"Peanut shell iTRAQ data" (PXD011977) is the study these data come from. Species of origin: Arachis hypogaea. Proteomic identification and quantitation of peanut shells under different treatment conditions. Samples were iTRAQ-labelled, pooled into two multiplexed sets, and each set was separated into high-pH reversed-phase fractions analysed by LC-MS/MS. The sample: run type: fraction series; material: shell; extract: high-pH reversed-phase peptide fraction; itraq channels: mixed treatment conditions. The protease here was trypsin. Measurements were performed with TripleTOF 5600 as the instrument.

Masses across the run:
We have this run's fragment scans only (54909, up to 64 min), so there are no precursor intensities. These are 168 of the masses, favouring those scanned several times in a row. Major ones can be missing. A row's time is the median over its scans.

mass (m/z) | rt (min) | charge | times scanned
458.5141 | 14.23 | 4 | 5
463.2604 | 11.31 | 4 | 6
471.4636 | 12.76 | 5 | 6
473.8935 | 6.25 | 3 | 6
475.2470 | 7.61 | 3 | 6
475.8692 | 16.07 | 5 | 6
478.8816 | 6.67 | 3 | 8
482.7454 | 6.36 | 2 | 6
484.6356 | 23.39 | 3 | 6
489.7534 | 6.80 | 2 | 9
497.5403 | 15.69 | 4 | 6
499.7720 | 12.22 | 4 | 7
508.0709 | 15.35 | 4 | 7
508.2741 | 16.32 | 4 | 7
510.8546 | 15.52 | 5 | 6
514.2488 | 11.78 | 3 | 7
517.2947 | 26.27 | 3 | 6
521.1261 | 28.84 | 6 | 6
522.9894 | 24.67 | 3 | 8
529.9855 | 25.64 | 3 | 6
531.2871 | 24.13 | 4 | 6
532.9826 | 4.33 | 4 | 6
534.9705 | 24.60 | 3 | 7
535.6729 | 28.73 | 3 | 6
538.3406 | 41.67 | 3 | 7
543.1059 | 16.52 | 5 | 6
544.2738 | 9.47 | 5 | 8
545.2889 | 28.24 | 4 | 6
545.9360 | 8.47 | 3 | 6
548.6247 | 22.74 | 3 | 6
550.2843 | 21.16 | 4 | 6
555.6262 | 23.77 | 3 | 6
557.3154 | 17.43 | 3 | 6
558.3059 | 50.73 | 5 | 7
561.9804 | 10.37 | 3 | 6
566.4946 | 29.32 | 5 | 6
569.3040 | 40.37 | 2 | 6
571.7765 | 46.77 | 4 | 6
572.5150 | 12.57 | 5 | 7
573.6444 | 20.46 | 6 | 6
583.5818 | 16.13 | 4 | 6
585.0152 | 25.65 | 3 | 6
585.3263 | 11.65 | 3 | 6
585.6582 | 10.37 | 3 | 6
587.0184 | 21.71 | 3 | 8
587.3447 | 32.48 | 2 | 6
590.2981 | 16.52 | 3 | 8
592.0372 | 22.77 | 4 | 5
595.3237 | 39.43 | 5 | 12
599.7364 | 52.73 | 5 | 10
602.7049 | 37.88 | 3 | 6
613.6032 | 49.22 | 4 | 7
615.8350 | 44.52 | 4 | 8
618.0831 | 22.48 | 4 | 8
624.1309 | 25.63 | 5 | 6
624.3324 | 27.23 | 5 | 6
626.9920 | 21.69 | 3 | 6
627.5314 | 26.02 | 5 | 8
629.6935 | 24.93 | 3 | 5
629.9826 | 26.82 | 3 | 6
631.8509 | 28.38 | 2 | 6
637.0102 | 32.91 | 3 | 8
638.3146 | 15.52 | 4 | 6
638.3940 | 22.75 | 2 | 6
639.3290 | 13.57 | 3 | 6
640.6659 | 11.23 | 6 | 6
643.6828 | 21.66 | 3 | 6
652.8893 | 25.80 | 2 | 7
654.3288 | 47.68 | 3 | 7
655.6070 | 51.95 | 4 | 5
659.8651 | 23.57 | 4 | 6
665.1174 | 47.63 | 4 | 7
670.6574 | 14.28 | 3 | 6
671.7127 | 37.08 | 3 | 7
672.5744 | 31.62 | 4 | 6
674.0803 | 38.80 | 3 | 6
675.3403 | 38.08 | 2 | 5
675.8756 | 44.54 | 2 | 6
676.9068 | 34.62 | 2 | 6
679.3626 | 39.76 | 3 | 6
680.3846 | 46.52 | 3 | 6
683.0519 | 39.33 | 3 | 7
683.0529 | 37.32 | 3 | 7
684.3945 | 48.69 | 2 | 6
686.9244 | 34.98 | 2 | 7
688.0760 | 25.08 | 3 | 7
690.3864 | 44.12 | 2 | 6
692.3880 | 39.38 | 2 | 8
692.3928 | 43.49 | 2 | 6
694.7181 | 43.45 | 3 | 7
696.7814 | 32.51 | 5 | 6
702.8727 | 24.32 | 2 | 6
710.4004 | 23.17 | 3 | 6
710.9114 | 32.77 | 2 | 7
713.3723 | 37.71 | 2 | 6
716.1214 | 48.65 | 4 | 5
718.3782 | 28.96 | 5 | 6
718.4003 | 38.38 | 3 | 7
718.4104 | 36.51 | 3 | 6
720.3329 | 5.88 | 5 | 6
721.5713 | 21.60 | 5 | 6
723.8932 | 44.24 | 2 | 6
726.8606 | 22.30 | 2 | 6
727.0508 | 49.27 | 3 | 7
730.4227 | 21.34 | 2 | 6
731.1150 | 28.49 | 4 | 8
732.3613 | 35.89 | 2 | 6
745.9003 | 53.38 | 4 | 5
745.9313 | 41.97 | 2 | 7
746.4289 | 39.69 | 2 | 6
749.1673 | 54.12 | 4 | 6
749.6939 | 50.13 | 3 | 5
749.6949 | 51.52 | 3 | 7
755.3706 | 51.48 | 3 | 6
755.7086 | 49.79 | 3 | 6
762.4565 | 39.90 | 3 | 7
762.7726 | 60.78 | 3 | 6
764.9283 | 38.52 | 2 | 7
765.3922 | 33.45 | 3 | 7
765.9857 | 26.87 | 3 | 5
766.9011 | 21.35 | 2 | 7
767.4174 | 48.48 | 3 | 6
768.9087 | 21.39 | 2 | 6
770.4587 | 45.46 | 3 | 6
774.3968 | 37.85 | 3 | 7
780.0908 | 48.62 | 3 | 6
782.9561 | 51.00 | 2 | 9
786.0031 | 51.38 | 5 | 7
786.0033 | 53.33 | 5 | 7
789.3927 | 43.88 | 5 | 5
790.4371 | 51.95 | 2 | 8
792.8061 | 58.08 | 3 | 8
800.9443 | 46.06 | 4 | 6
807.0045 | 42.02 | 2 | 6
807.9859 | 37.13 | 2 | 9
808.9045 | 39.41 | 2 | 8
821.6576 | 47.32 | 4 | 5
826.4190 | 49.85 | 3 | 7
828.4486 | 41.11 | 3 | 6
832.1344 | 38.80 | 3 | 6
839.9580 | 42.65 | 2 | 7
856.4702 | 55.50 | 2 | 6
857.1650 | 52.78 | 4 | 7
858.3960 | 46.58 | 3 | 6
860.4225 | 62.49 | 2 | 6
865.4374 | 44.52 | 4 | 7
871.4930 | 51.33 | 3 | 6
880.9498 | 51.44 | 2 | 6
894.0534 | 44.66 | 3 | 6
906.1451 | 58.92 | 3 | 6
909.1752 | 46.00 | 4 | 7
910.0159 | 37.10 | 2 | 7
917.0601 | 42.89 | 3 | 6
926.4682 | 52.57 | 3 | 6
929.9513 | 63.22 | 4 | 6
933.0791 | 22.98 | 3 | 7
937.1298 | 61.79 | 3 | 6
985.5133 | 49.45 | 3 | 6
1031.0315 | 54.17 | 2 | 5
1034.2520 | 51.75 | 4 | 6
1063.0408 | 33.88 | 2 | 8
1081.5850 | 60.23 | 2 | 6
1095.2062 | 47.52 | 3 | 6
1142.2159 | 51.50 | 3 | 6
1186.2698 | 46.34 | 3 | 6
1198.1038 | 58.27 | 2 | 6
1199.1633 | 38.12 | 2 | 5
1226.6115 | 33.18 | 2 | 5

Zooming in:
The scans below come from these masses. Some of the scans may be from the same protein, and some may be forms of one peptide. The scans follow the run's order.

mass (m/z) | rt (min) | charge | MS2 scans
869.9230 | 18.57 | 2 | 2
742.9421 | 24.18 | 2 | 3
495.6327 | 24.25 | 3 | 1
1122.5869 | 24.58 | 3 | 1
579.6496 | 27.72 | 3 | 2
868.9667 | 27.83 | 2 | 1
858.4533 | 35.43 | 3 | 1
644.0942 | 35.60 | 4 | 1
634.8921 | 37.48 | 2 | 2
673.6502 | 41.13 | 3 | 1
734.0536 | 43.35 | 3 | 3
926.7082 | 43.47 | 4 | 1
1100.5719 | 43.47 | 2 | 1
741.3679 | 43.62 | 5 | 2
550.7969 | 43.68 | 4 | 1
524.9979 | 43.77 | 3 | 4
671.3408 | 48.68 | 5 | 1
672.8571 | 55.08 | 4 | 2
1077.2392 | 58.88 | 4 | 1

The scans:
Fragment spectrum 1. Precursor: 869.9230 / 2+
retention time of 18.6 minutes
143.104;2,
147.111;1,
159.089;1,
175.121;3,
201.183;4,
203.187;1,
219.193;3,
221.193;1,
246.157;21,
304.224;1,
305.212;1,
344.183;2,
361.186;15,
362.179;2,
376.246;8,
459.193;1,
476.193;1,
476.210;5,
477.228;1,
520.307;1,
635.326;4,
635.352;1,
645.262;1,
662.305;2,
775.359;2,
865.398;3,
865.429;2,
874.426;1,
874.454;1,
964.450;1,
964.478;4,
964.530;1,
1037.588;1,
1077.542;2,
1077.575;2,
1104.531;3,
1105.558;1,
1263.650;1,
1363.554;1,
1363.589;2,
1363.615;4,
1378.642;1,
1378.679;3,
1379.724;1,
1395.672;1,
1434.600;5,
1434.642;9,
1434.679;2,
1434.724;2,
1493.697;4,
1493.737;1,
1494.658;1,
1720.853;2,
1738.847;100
Marked peaks:
- prec, 1738.847
- y2, 246.157
- y3, 361.186
- b1, 376.246
- y4, 476.210
- b7, 964.478
- b4, 635.326
- y12, 1363.615
- b11, 1493.697
- y1, 175.121
- y9, 1104.531
- b10, 1378.679
- b8, 1077.575
- b6, 865.429
- y6, 775.359
- whole tag, 305.212
- y7, 874.454
- y5-NH3, 645.262
- b3, 520.307
- b9, 1263.650
- imm(W), 159.089
Interpretation: [iTRAQ8plex]-AGSDTEVLWN[Deamidated]DAR, probability 0.99

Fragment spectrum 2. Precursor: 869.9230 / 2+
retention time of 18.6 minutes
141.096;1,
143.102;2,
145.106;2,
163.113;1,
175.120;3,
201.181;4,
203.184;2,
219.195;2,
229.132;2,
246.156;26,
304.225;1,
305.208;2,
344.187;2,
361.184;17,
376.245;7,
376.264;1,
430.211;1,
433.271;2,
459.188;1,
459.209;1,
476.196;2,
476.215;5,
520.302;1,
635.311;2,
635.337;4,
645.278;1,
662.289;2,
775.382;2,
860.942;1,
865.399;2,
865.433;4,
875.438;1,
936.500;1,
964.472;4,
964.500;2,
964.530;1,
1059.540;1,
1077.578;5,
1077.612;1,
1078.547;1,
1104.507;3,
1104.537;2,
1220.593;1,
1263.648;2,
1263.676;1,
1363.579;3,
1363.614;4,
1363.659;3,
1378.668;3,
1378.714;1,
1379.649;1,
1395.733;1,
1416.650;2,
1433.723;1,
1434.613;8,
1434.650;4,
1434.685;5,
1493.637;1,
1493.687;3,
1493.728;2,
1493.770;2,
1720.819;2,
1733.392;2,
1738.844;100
Same precursor as scan 1 and at about the same time. Shared peaks include that scan's b10, b11, y1, y2, y3, y4, y9 and y12.
Marked peaks:
- y2, 246.156
- y3, 361.184
- b1, 376.245
- y4, 476.215
- b8, 1077.578
- y12, 1363.614
- b6, 865.433
- b4, 635.337
- y1, 175.120
- b10, 1378.668
- b11, 1493.687
- y9, 1104.537
- y2-NH3, 229.132
- b7, 964.500
- b9, 1263.648
- b2, 433.271
- y6, 775.382
- y5, 662.289
- y11-NH3(2+), 645.278
- prec-H2O(2+), 860.942
- y4-NH3, 459.188
- b3, 520.302
- a7, 936.500
Interpretation: [iTRAQ8plex]-AGSDTEVLWN[Deamidated]DAR, probability 0.99

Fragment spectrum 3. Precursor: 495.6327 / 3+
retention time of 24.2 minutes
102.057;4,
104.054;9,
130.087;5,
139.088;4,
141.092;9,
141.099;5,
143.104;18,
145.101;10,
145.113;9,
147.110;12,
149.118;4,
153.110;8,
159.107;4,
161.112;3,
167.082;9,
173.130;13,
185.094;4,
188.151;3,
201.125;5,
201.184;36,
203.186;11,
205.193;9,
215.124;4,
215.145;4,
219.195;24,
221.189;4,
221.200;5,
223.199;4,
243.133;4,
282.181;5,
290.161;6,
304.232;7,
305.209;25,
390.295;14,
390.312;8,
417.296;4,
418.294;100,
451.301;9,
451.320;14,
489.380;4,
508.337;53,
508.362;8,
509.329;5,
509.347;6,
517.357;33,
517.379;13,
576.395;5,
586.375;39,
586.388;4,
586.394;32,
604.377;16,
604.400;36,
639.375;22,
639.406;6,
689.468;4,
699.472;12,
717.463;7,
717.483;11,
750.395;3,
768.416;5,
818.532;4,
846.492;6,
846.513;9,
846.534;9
Marked peaks:
- b1, 418.294
- y2, 508.337
- b3, 604.400
- b2, 517.357
- whole tag, 305.209
- y3, 639.375
- a1, 390.295
- y1, 451.320
- b4-H2O, 699.472
- b4, 717.483
- b5, 846.534
- imm(M), 104.054
- y4, 768.416
- a3, 576.395
- internal-LE, 243.133
- b3-H2O, 586.388
- y4-H2O, 750.395
Interpretation: [iTRAQ8plex]-LVSLEMGK[iTRAQ8plex], probability 0.99

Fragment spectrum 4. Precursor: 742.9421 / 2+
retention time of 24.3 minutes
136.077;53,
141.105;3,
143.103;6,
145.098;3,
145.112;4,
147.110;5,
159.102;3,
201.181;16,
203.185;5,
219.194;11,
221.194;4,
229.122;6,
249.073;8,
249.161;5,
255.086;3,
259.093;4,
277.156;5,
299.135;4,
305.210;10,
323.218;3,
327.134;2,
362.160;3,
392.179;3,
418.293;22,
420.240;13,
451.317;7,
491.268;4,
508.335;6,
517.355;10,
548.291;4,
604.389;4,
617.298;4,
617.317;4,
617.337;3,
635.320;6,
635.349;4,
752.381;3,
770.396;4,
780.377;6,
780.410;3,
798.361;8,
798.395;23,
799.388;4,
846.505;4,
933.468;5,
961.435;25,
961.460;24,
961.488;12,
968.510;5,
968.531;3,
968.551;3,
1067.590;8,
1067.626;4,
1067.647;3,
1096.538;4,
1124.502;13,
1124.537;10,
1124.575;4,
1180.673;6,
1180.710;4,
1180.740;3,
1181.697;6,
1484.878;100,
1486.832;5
The same neutral mass as scan 3, in a different charge state and at about the same time. Recurring here: scan 3's b1, b2, b3, y1 and y2.
Marked peaks:
- prec, 1484.878
- b1, 418.293
- b2, 517.355
- whole tag, 305.210
- y7, 1067.590
- y1, 451.317
- y2, 508.335
- b3, 604.389
- b5, 846.505
- y6, 968.531
Interpretation: [iTRAQ8plex]-LVSLEMGK[iTRAQ8plex], probability 0.90

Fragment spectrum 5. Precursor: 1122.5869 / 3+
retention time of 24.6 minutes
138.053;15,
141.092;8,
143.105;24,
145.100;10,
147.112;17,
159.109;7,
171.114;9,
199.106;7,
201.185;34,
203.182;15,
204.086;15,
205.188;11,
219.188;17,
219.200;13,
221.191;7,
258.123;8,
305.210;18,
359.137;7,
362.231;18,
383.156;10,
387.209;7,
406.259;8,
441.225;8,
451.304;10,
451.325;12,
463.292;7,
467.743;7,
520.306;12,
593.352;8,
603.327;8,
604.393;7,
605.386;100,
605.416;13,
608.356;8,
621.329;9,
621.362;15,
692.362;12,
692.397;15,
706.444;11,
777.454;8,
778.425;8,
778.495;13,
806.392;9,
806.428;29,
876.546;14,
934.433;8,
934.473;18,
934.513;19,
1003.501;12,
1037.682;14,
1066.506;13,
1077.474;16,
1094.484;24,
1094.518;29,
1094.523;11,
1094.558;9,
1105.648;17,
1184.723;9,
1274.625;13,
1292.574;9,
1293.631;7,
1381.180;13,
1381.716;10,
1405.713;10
Marked peaks:
- y3, 605.386
- b6, 806.428
- b7, 934.473
- b1, 362.231
- b8-NH3, 1077.474
- b4, 621.362
- b5, 692.397
- y4, 1037.682
- b10-H2O, 1274.625
- y1, 451.325
- b3, 520.306
- b8, 1094.523
- b11, 1405.713
- internal-C[Carbamidomethyl]PT, 359.137
Interpretation: [iTRAQ8plex]-GTGTANQC[Carbamidomethyl]PTIEGGVESFAFK[iTRAQ8plex]PGK[iTRAQ8plex], probability 0.90

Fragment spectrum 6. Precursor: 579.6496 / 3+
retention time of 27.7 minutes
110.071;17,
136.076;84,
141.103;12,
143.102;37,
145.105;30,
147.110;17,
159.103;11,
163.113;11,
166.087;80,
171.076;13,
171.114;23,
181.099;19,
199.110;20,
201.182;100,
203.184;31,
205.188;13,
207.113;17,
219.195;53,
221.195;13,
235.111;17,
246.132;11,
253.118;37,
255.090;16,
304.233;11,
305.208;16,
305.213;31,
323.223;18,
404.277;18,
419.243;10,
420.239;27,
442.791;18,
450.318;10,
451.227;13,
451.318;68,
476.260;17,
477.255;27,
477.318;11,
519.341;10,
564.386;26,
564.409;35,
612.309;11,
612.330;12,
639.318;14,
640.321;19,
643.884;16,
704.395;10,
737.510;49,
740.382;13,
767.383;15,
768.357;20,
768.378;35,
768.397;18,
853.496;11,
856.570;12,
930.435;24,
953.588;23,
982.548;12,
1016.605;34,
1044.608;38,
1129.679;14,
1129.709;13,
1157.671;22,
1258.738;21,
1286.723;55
Marked peaks:
- y1, 166.087
- b5, 1286.723
- b1, 737.510
- b3, 1044.608
- y2, 253.118
- a3, 1016.605
- whole tag, 305.213
- a5, 1258.738
- b2(2+), 442.791
- y2-H2O, 235.111
- b5(2+), 643.884
- y4, 451.227
- a2, 856.570
Interpretation: [iTRAQ8plex]-K[iTRAQ8plex]FC[Carbamidomethyl]LEPTSF, probability 0.98

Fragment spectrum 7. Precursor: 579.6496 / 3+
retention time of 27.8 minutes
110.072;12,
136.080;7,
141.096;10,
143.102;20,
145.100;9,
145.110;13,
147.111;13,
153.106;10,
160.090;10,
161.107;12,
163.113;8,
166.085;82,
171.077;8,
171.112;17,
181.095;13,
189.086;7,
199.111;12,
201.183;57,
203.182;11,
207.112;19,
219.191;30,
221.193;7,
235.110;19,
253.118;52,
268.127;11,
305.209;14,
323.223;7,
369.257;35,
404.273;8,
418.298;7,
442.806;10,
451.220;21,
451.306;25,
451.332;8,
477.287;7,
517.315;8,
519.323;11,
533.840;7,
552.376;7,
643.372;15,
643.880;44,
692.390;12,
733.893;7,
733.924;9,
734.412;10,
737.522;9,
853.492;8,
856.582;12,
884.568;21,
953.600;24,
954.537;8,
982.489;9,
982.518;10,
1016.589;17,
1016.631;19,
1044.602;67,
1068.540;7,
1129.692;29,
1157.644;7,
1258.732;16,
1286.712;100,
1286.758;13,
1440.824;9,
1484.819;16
The same precursor as scan 6 and at about the same time. Shared peaks include scan 6's b1, b3, b5(2+), y1, y2 and y4.
Marked peaks:
- y1, 166.085
- b3, 1044.602
- y2, 253.118
- b5(2+), 643.880
- b1(2+), 369.257
- b2, 884.568
- y4, 451.220
- y2-H2O, 235.110
- a3, 1016.631
- a5, 1258.732
- b7, 1484.819
- whole tag, 305.209
- b5, 1286.758
- b6(2+), 692.390
- a2, 856.582
- b7-NH3(2+), 734.412
- b7-H2O(2+), 733.924
- b1, 737.522
Interpretation: [iTRAQ8plex]-K[iTRAQ8plex]FC[Carbamidomethyl]LEPTSF, probability 0.99

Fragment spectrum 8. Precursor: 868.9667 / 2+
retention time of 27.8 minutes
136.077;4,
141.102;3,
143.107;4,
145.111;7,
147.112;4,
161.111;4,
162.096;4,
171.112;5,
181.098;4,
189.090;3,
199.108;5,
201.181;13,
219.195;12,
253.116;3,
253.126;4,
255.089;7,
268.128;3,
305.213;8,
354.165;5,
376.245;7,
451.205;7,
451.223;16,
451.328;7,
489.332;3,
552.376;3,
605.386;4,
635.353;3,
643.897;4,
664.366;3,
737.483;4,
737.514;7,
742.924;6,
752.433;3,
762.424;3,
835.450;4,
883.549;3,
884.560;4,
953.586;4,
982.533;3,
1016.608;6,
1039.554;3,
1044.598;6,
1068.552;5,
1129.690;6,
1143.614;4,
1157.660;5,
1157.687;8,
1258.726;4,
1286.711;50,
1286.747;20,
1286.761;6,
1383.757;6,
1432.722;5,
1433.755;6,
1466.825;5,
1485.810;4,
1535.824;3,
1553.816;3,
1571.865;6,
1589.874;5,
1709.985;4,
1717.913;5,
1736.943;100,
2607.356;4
The same neutral mass as scan 6, in a different charge state and at about the same time. The peaks in common include scan 6's b1, b3, b5, y2 and y4.
Marked peaks:
- prec, 1736.943
- b5, 1286.747
- y4, 451.223
- whole tag, 305.213
- b4, 1157.687
- b1, 737.514
- b7(2+), 742.924
- b8, 1571.865
- b3, 1044.598
- a3, 1016.608
- y3, 354.165
- b7-H2O, 1466.825
- b5-NH3(2+), 635.353
- y2, 253.116
Interpretation: [iTRAQ8plex]-K[iTRAQ8plex]FC[Carbamidomethyl]LEPTSF, probability 0.99

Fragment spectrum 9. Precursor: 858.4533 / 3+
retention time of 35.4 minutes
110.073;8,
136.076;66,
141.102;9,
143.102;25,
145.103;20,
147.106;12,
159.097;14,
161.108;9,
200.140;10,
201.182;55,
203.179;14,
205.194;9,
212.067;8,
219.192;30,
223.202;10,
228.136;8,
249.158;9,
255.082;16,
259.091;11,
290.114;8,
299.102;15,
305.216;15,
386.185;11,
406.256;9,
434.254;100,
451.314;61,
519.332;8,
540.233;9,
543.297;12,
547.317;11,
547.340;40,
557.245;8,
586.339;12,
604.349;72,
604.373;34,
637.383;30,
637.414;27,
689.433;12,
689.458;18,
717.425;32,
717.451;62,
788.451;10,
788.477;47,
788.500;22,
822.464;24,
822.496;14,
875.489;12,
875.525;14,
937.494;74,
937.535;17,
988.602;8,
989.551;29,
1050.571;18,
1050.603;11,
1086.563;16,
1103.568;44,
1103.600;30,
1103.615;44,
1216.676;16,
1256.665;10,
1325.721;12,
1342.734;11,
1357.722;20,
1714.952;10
Marked peaks:
- b1, 434.254
- y5, 937.494
- imm(Y), 136.076
- b4, 717.451
- y1, 451.314
- b5, 788.477
- b2, 547.340
- b3, 604.373
- b8, 1103.600
- b7, 989.551
- y4, 822.464
- y9, 1357.722
- b9, 1216.676
- b8-NH3, 1086.563
- b6, 875.525
- b3-H2O, 586.339
- b11-H2O, 1342.734
- y6, 1050.603
- b10-NH3, 1256.665
- a1, 406.256
Interpretation: [iTRAQ8plex]-EIGLASNNIGSYIN[Deamidated]GQWK[iTRAQ8plex], probability 0.99

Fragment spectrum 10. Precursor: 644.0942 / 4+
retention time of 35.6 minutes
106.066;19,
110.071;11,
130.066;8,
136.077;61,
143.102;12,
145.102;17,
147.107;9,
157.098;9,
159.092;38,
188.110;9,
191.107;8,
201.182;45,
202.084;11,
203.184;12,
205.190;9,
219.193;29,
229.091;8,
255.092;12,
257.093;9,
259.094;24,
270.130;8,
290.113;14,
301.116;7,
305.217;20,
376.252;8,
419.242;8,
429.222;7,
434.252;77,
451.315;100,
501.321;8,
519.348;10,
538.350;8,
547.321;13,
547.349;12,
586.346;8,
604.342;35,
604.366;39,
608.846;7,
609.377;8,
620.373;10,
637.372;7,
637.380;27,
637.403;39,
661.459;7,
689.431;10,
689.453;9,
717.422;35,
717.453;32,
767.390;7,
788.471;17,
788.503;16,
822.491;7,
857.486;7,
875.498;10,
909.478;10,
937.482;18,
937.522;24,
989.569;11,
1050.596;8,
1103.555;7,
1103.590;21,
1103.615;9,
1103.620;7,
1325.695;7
The same neutral mass as scan 9, in a different charge state and at about the same time. Shared peaks include scan 9's b2, b3, b4, b5, b7, b8, y1 and y6.
Marked peaks:
- y1, 451.315
- b1, 434.252
- imm(Y), 136.077
- y2, 637.403
- b3, 604.366
- imm(W), 159.092
- b4, 717.453
- y5, 937.522
- b8, 1103.590
- whole tag, 305.217
- b5, 788.471
- b2, 547.349
- b7, 989.569
- internal-SN, 202.084
- b6, 875.498
- y2-NH3, 620.373
- a2, 519.348
- a4, 689.453
- y6, 1050.596
- b3-H2O, 586.346
- y4, 822.491
- internal-N[Deamidated]GQ, 301.116
Interpretation: [iTRAQ8plex]-EIGLASNNIGSYIN[Deamidated]GQWK[iTRAQ8plex], probability 0.98

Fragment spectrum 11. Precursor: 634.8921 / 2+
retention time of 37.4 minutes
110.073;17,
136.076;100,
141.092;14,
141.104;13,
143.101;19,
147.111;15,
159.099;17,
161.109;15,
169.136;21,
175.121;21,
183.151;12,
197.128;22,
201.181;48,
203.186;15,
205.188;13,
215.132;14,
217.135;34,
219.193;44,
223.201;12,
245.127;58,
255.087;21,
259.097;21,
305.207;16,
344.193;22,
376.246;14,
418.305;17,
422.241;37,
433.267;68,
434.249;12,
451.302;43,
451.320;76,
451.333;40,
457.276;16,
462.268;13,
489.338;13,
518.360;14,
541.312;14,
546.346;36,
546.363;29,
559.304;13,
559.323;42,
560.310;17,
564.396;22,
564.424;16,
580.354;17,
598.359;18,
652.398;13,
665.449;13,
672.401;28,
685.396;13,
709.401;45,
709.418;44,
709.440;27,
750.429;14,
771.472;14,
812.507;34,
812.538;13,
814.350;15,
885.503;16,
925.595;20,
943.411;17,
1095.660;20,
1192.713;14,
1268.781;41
Marked peaks:
- y1, 451.320
- prec, 1268.781
- y4, 812.507
- y2, 564.396
- b2, 197.128
- b3, 344.193
- a2, 169.136
- y5, 925.595
- b4, 457.276
- whole tag, 305.207
- y3, 665.449
Interpretation: VPFLFTIK[iTRAQ8plex], probability 0.99

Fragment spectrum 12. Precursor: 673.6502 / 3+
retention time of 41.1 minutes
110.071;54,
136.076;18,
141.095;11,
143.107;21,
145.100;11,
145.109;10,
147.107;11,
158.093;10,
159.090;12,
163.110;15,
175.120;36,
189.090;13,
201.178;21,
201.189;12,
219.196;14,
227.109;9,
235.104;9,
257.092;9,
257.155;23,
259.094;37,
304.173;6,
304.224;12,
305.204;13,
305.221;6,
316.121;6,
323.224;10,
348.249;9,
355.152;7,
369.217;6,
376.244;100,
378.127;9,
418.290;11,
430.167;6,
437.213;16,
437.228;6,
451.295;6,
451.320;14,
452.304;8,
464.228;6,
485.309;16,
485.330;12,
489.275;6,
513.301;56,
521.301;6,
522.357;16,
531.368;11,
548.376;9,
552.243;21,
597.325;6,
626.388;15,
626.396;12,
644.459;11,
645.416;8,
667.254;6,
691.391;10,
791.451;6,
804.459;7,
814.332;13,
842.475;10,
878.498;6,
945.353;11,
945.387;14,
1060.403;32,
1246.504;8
Marked peaks:
- b1, 376.244
- b2, 513.301
- imm(H), 110.071
- y1, 175.120
- y8, 1060.403
- b2(2+), 257.155
- y4, 552.243
- a2, 485.309
- y3, 437.213
- y7, 945.387
- y6, 814.332
- b3, 626.396
- b5-H2O, 842.475
- y1-NH3, 158.093
- internal-FDD, 378.127
- a1, 348.249
- y10, 1246.504
Interpretation: [iTRAQ8plex]-AHIFSVN[Deamidated]MFDDFDR, probability 0.99

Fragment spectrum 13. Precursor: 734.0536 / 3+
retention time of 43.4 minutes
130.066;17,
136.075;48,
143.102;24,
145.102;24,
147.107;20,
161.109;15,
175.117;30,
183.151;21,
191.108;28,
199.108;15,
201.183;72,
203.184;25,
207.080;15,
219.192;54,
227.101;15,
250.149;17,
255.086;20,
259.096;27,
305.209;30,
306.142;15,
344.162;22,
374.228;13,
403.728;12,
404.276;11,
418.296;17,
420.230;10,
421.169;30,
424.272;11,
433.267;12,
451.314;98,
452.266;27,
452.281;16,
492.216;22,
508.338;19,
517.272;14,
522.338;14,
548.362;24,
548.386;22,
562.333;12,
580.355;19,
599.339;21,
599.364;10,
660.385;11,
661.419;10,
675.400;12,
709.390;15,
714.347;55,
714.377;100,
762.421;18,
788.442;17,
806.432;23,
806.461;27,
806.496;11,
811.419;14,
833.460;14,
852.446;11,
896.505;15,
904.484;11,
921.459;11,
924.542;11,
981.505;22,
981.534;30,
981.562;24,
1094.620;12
Marked peaks:
- b3, 714.377
- y1, 451.314
- b6, 981.534
- whole tag, 305.209
- y4, 806.461
- b2, 599.339
- y2, 580.355
- y4-H2O, 788.442
- b1, 452.281
- y3, 709.390
- b4, 811.419
- y4(2+), 403.728
- b7, 1094.620
- y5, 921.459
Interpretation: [iTRAQ8plex]-FFDPLGLANDPEEK[iTRAQ8plex], probability 0.99

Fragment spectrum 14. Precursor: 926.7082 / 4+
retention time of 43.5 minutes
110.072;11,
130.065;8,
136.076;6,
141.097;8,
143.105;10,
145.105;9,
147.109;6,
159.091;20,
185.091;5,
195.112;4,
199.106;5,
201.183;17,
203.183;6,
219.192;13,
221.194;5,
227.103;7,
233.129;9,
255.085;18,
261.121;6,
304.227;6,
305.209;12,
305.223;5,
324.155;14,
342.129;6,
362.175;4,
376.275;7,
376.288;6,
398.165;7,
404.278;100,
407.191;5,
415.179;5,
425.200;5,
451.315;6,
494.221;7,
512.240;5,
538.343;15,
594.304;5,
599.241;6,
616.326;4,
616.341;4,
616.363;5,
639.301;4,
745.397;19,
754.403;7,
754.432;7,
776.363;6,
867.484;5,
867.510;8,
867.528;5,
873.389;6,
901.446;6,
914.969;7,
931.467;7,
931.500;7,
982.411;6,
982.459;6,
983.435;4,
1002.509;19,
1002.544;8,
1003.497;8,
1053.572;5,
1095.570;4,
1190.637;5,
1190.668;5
Marked peaks:
- b1, 404.278
- imm(W), 159.091
- b6, 1002.509
- b4, 745.397
- y2, 538.343
- internal-PPE, 324.155
- whole tag, 305.209
- imm(H), 110.072
- y5, 867.510
- y4, 754.432
- internal-PE, 227.103
- b5, 931.467
- y13(2+), 914.969
- internal-PGEN, 398.165
- internal-PDEWA, 599.241
- a1, 376.288
- internal-PDE, 342.129
- internal-PY, 261.121
- y1, 451.315
- imm(Y), 136.076
- b3, 616.363
- y6, 1053.572
- internal-PETS, 415.179
- internal-PPET, 425.200
- y7, 1190.637
- internal-SP, 185.091
- internal-TP, 199.106
- internal-PGENLQ, 639.301
- y16(2+), 1095.570
- internal-PP, 195.112
Interpretation: [iTRAQ8plex]-VPDEWAPPETSPYTPGENLQHWLTDSK[iTRAQ8plex] picked at isotope +1, probability 0.98

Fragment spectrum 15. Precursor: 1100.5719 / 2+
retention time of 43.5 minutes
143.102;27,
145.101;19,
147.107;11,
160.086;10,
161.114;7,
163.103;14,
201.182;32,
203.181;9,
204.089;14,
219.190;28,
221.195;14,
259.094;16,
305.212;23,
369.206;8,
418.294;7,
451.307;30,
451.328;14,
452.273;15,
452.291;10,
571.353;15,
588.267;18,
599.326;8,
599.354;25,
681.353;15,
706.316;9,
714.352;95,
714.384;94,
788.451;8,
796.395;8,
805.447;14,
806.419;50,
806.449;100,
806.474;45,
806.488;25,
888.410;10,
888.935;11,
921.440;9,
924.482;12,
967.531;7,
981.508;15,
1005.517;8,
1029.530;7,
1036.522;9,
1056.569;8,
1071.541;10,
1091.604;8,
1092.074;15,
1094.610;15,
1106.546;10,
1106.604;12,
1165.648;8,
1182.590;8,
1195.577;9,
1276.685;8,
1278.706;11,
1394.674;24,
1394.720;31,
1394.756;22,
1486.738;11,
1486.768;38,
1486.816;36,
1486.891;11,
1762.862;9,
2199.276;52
Same neutral mass as scan 13, in a different charge state and at about the same time. Shared peaks include scan 13's b1, b2, b3, b7, y1 and y4.
Marked peaks:
- y4, 806.449
- b3, 714.384
- y11, 1486.816
- b10, 1394.720
- y1, 451.307
- b2, 599.354
- whole tag, 305.212
- a2, 571.353
- b1, 452.273
- b7, 1094.610
- prec-NH3(2+), 1092.074
- y7, 1106.546
- y4-H2O, 788.451
- y9, 1276.685
- prec-H2O(2+), 1091.604
- b8, 1165.648
Interpretation: [iTRAQ8plex]-FFDPLGLANDPEEK[iTRAQ8plex], probability 0.99

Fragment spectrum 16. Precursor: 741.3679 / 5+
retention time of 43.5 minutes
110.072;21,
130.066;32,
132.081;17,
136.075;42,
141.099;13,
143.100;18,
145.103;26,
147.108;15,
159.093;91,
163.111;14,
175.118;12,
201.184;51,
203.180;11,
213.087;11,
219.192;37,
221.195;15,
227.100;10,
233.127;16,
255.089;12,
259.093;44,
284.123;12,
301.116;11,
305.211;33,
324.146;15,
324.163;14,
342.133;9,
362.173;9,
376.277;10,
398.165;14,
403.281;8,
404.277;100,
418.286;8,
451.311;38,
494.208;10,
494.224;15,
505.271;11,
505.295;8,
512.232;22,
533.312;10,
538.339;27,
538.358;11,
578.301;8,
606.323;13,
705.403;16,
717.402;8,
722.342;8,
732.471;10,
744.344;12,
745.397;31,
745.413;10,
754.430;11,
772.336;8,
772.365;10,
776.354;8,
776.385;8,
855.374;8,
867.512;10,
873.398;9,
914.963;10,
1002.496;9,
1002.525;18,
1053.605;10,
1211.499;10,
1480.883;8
Marked peaks:
- b1, 404.277
- imm(W), 159.093
- imm(Y), 136.075
- y1, 451.311
- whole tag, 305.211
- b4, 745.397
- imm(H), 110.072
- b6, 1002.525
- internal-PGEN, 398.165
- internal-PGE, 284.123
- y4, 754.430
- y2, 538.358
- internal-GEN, 301.116
- y5, 867.512
- y6, 1053.605
- y13(2+), 914.963
- internal-PYT, 362.173
- internal-PDE, 342.133
Interpretation: [iTRAQ8plex]-VPDEWAPPETSPYTPGENLQHWLTDSK[iTRAQ8plex], probability 0.90

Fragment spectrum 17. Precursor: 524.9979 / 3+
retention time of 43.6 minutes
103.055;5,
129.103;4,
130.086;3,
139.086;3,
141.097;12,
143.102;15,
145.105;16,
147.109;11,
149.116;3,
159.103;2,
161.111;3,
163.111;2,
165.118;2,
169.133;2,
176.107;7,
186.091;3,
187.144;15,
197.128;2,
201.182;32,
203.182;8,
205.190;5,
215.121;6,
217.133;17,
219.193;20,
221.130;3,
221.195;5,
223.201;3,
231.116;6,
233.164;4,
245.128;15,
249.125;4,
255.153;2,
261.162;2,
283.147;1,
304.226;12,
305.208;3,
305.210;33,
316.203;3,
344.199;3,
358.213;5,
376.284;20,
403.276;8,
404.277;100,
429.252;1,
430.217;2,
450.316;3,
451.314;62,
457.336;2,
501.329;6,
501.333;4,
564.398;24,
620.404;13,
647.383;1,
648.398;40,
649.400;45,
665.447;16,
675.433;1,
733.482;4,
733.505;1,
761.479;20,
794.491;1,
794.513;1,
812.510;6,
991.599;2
Relative to scan 11, this peptide measures about 304.20 Da heavier. Shared peaks include scan 11's y1, y2, y3 and y4. Shifted by that mass: that scan's b2 to 501.333, b3 to 648.398, b4 to 761.479.
Marked peaks:
- b1, 404.277
- y1, 451.314
- b3, 648.398
- whole tag, 305.210
- y2, 564.398
- b4, 761.479
- a1, 376.284
- internal-PF-CO, 217.133
- y3, 665.447
- internal-PF, 245.128
- a3, 620.404
- y4, 812.510
- b2, 501.333
- a4, 733.482
Interpretation: [iTRAQ8plex]-VPFLFTIK[iTRAQ8plex], probability 0.99

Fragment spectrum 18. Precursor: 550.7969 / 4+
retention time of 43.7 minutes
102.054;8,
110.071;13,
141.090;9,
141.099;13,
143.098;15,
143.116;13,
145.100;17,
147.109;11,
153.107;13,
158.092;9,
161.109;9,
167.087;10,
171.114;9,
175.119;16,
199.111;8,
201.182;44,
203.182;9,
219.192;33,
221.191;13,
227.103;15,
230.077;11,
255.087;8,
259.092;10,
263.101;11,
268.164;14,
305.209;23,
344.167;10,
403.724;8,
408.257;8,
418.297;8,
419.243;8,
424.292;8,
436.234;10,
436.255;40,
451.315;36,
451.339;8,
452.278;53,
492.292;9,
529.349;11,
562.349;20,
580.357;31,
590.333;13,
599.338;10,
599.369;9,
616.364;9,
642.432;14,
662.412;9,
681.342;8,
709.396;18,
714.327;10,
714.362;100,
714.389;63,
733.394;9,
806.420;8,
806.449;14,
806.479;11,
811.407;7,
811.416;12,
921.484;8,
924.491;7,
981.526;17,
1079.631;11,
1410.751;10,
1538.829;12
Same neutral mass as scan 13, in a different charge state and at about the same time. Shared peaks include scan 13's b3, b4, b6, y1, y2, y3, y4 and y4(2+).
Marked peaks:
- b3, 714.362
- b1, 452.278
- y1, 451.315
- y2, 580.357
- whole tag, 305.209
- y2-H2O, 562.349
- y3, 709.396
- b6, 981.526
- y4, 806.449
- internal-PLG, 268.164
- b4, 811.416
- b2, 599.338
- imm(E), 102.054
- y5, 921.484
- y4(2+), 403.724
- b5, 924.491
Interpretation: [iTRAQ8plex]-FFDPLGLANDPEEK[iTRAQ8plex], probability 0.99

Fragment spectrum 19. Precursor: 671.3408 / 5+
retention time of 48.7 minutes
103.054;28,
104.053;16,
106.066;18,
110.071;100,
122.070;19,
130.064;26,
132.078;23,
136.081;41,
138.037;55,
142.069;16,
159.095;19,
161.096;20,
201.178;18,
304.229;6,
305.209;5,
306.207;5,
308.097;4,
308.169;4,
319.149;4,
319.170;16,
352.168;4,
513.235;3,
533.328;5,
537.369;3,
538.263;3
Marked peaks: -
Interpretation: unknown

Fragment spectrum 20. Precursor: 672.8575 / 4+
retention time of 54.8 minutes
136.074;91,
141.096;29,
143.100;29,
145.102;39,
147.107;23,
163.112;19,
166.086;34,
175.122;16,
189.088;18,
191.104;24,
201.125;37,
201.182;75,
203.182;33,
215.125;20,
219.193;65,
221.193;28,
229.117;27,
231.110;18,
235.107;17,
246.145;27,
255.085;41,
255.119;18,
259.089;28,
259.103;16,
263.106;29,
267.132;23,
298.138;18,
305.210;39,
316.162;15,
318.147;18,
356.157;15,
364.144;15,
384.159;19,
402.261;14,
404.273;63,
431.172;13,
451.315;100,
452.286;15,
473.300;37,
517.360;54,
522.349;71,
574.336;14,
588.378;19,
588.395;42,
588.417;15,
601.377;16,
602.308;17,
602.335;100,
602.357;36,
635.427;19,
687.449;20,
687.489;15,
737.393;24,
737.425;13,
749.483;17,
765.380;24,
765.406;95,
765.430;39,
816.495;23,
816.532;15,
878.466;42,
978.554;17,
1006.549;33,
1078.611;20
Marked peaks:
- b3, 602.335
- y1, 451.315
- b4, 765.406
- imm(Y), 136.074
- y2, 522.349
- whole tag, 305.210
- b2, 473.300
- b6, 1006.549
- y3, 635.427
- y4, 749.483
- a6, 978.554
- b1, 402.261
- a3, 574.336
- internal-DLDS, 431.172
Interpretation: [iTRAQ8plex]-PAEYLQFDLDSLDQNLAK[iTRAQ8plex], probability 0.99

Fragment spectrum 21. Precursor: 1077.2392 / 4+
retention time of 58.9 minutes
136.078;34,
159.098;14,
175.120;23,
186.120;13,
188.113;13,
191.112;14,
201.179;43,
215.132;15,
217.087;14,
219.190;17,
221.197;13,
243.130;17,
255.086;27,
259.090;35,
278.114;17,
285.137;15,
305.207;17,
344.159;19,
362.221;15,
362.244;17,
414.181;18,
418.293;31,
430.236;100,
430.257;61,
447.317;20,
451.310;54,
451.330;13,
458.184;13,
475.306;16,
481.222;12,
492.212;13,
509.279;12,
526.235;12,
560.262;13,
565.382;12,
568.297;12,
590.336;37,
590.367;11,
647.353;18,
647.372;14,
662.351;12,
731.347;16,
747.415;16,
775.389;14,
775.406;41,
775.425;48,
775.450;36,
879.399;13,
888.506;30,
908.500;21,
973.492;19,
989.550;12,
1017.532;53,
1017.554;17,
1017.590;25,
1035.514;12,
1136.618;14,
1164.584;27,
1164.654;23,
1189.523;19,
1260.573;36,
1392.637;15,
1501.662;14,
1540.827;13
Marked peaks:
- y4, 430.236
- b5, 775.425
- b3, 590.336
- y11, 1260.573
- imm(Y), 136.078
- b6, 888.506
- y1, 175.120
- a2, 447.317
- y8, 973.492
- b7, 1017.554
- y6, 731.347
- b4, 647.372
- internal-YNVD, 492.212
- a7, 989.550
Interpretation: [iTRAQ8plex]-GLN[Deamidated]GQLEFYNVDELETMATAEHFMATDIEWDPTGR, probability 0.85

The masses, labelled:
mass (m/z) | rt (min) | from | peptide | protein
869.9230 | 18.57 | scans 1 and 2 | [iTRAQ8plex]-AGSDTEVLWN[Deamidated]DAR | Eukaryotic translation initiation factor 3 subunit B (A0A444X619)
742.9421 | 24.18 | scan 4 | [iTRAQ8plex]-LVSLEMGK[iTRAQ8plex] | Aldehyde dehydrogenase family 7 member A1 (A0A445A1D6)
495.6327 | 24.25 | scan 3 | [iTRAQ8plex]-LVSLEMGK[iTRAQ8plex] | Aldehyde dehydrogenase family 7 member A1 (A0A445A1D6)
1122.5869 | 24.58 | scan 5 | [iTRAQ8plex]-GTGTANQC[Carbamidomethyl]PTIEGGVESFAFK[iTRAQ8plex]PGK[iTRAQ8plex] | 33 kDa subunit of oxygen evolving system of photosystem II (A0A445C3D7)
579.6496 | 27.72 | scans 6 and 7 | [iTRAQ8plex]-K[iTRAQ8plex]FC[Carbamidomethyl]LEPTSF | 33 kDa subunit of oxygen evolving system of photosystem II (A0A445C3D7)
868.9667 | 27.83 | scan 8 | [iTRAQ8plex]-K[iTRAQ8plex]FC[Carbamidomethyl]LEPTSF | 33 kDa subunit of oxygen evolving system of photosystem II (A0A445C3D7)
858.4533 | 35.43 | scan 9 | [iTRAQ8plex]-EIGLASNNIGSYIN[Deamidated]GQWK[iTRAQ8plex] | Aldehyde dehydrogenase family 7 member A1 (A0A445A1D6)
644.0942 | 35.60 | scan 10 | [iTRAQ8plex]-EIGLASNNIGSYIN[Deamidated]GQWK[iTRAQ8plex] | Aldehyde dehydrogenase family 7 member A1 (A0A445A1D6)
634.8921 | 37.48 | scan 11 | VPFLFTIK[iTRAQ8plex] | 33 kDa subunit of oxygen evolving system of photosystem II (A0A445C3D7)
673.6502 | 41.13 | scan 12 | [iTRAQ8plex]-AHIFSVN[Deamidated]MFDDFDR | Eukaryotic translation initiation factor 3 subunit B (A0A444X619)
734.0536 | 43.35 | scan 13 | [iTRAQ8plex]-FFDPLGLANDPEEK[iTRAQ8plex] | Chlorophyll a-b binding protein, chloroplastic (A0A444X279)
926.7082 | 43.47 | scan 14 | [iTRAQ8plex]-VPDEWAPPETSPYTPGENLQHWLTDSK[iTRAQ8plex] picked at isotope +1 | Eukaryotic translation initiation factor 3 subunit B (A0A444X619)
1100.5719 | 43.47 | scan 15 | [iTRAQ8plex]-FFDPLGLANDPEEK[iTRAQ8plex] | Chlorophyll a-b binding protein, chloroplastic (A0A444X279)
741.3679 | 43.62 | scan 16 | [iTRAQ8plex]-VPDEWAPPETSPYTPGENLQHWLTDSK[iTRAQ8plex] | Eukaryotic translation initiation factor 3 subunit B (A0A444X619)
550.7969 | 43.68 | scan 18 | [iTRAQ8plex]-FFDPLGLANDPEEK[iTRAQ8plex] | Chlorophyll a-b binding protein, chloroplastic (A0A444X279)
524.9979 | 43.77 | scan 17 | [iTRAQ8plex]-VPFLFTIK[iTRAQ8plex] | 33 kDa subunit of oxygen evolving system of photosystem II (A0A445C3D7)
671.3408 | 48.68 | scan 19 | no label | -
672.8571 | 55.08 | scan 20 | [iTRAQ8plex]-PAEYLQFDLDSLDQNLAK[iTRAQ8plex] | Chlorophyll a-b binding protein, chloroplastic (A0A444X279)
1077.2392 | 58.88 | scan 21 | [iTRAQ8plex]-GLN[Deamidated]GQLEFYNVDELETMATAEHFMATDIEWDPTGR | Eukaryotic translation initiation factor 3 subunit B (A0A444X619)

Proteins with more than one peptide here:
- Scans 1, 2, 12, 14, 16 and 21: 4 peptides of Eukaryotic translation initiation factor 3 subunit B (Ahy_B10g104643, A0A444X619). These scans cover residues 137-150, 154-180, 189-201 and 535-569 of its 717 residues.
- Scans 3, 4, 9 and 10: 2 peptides of Aldehyde dehydrogenase family 7 member A1 (Ahy_B03g065343, A0A445A1D6). These scans cover residues 13-30 and 101-108 of its 516 residues.
- Scans 5, 6, 7, 8, 11 and 17: 3 peptides of 33 kDa subunit of oxygen evolving system of photosystem II (Ahy_A07g031238, A0A445C3D7). These scans cover residues 310-333, 338-346 and 412-419 of its 536 residues.
- Scans 13, 15, 18 and 20: 2 peptides of Chlorophyll a-b binding protein, chloroplastic (Ahy_A10g049736, A0A444X279). These scans cover residues 95-112 and 231-244 of its 285 residues.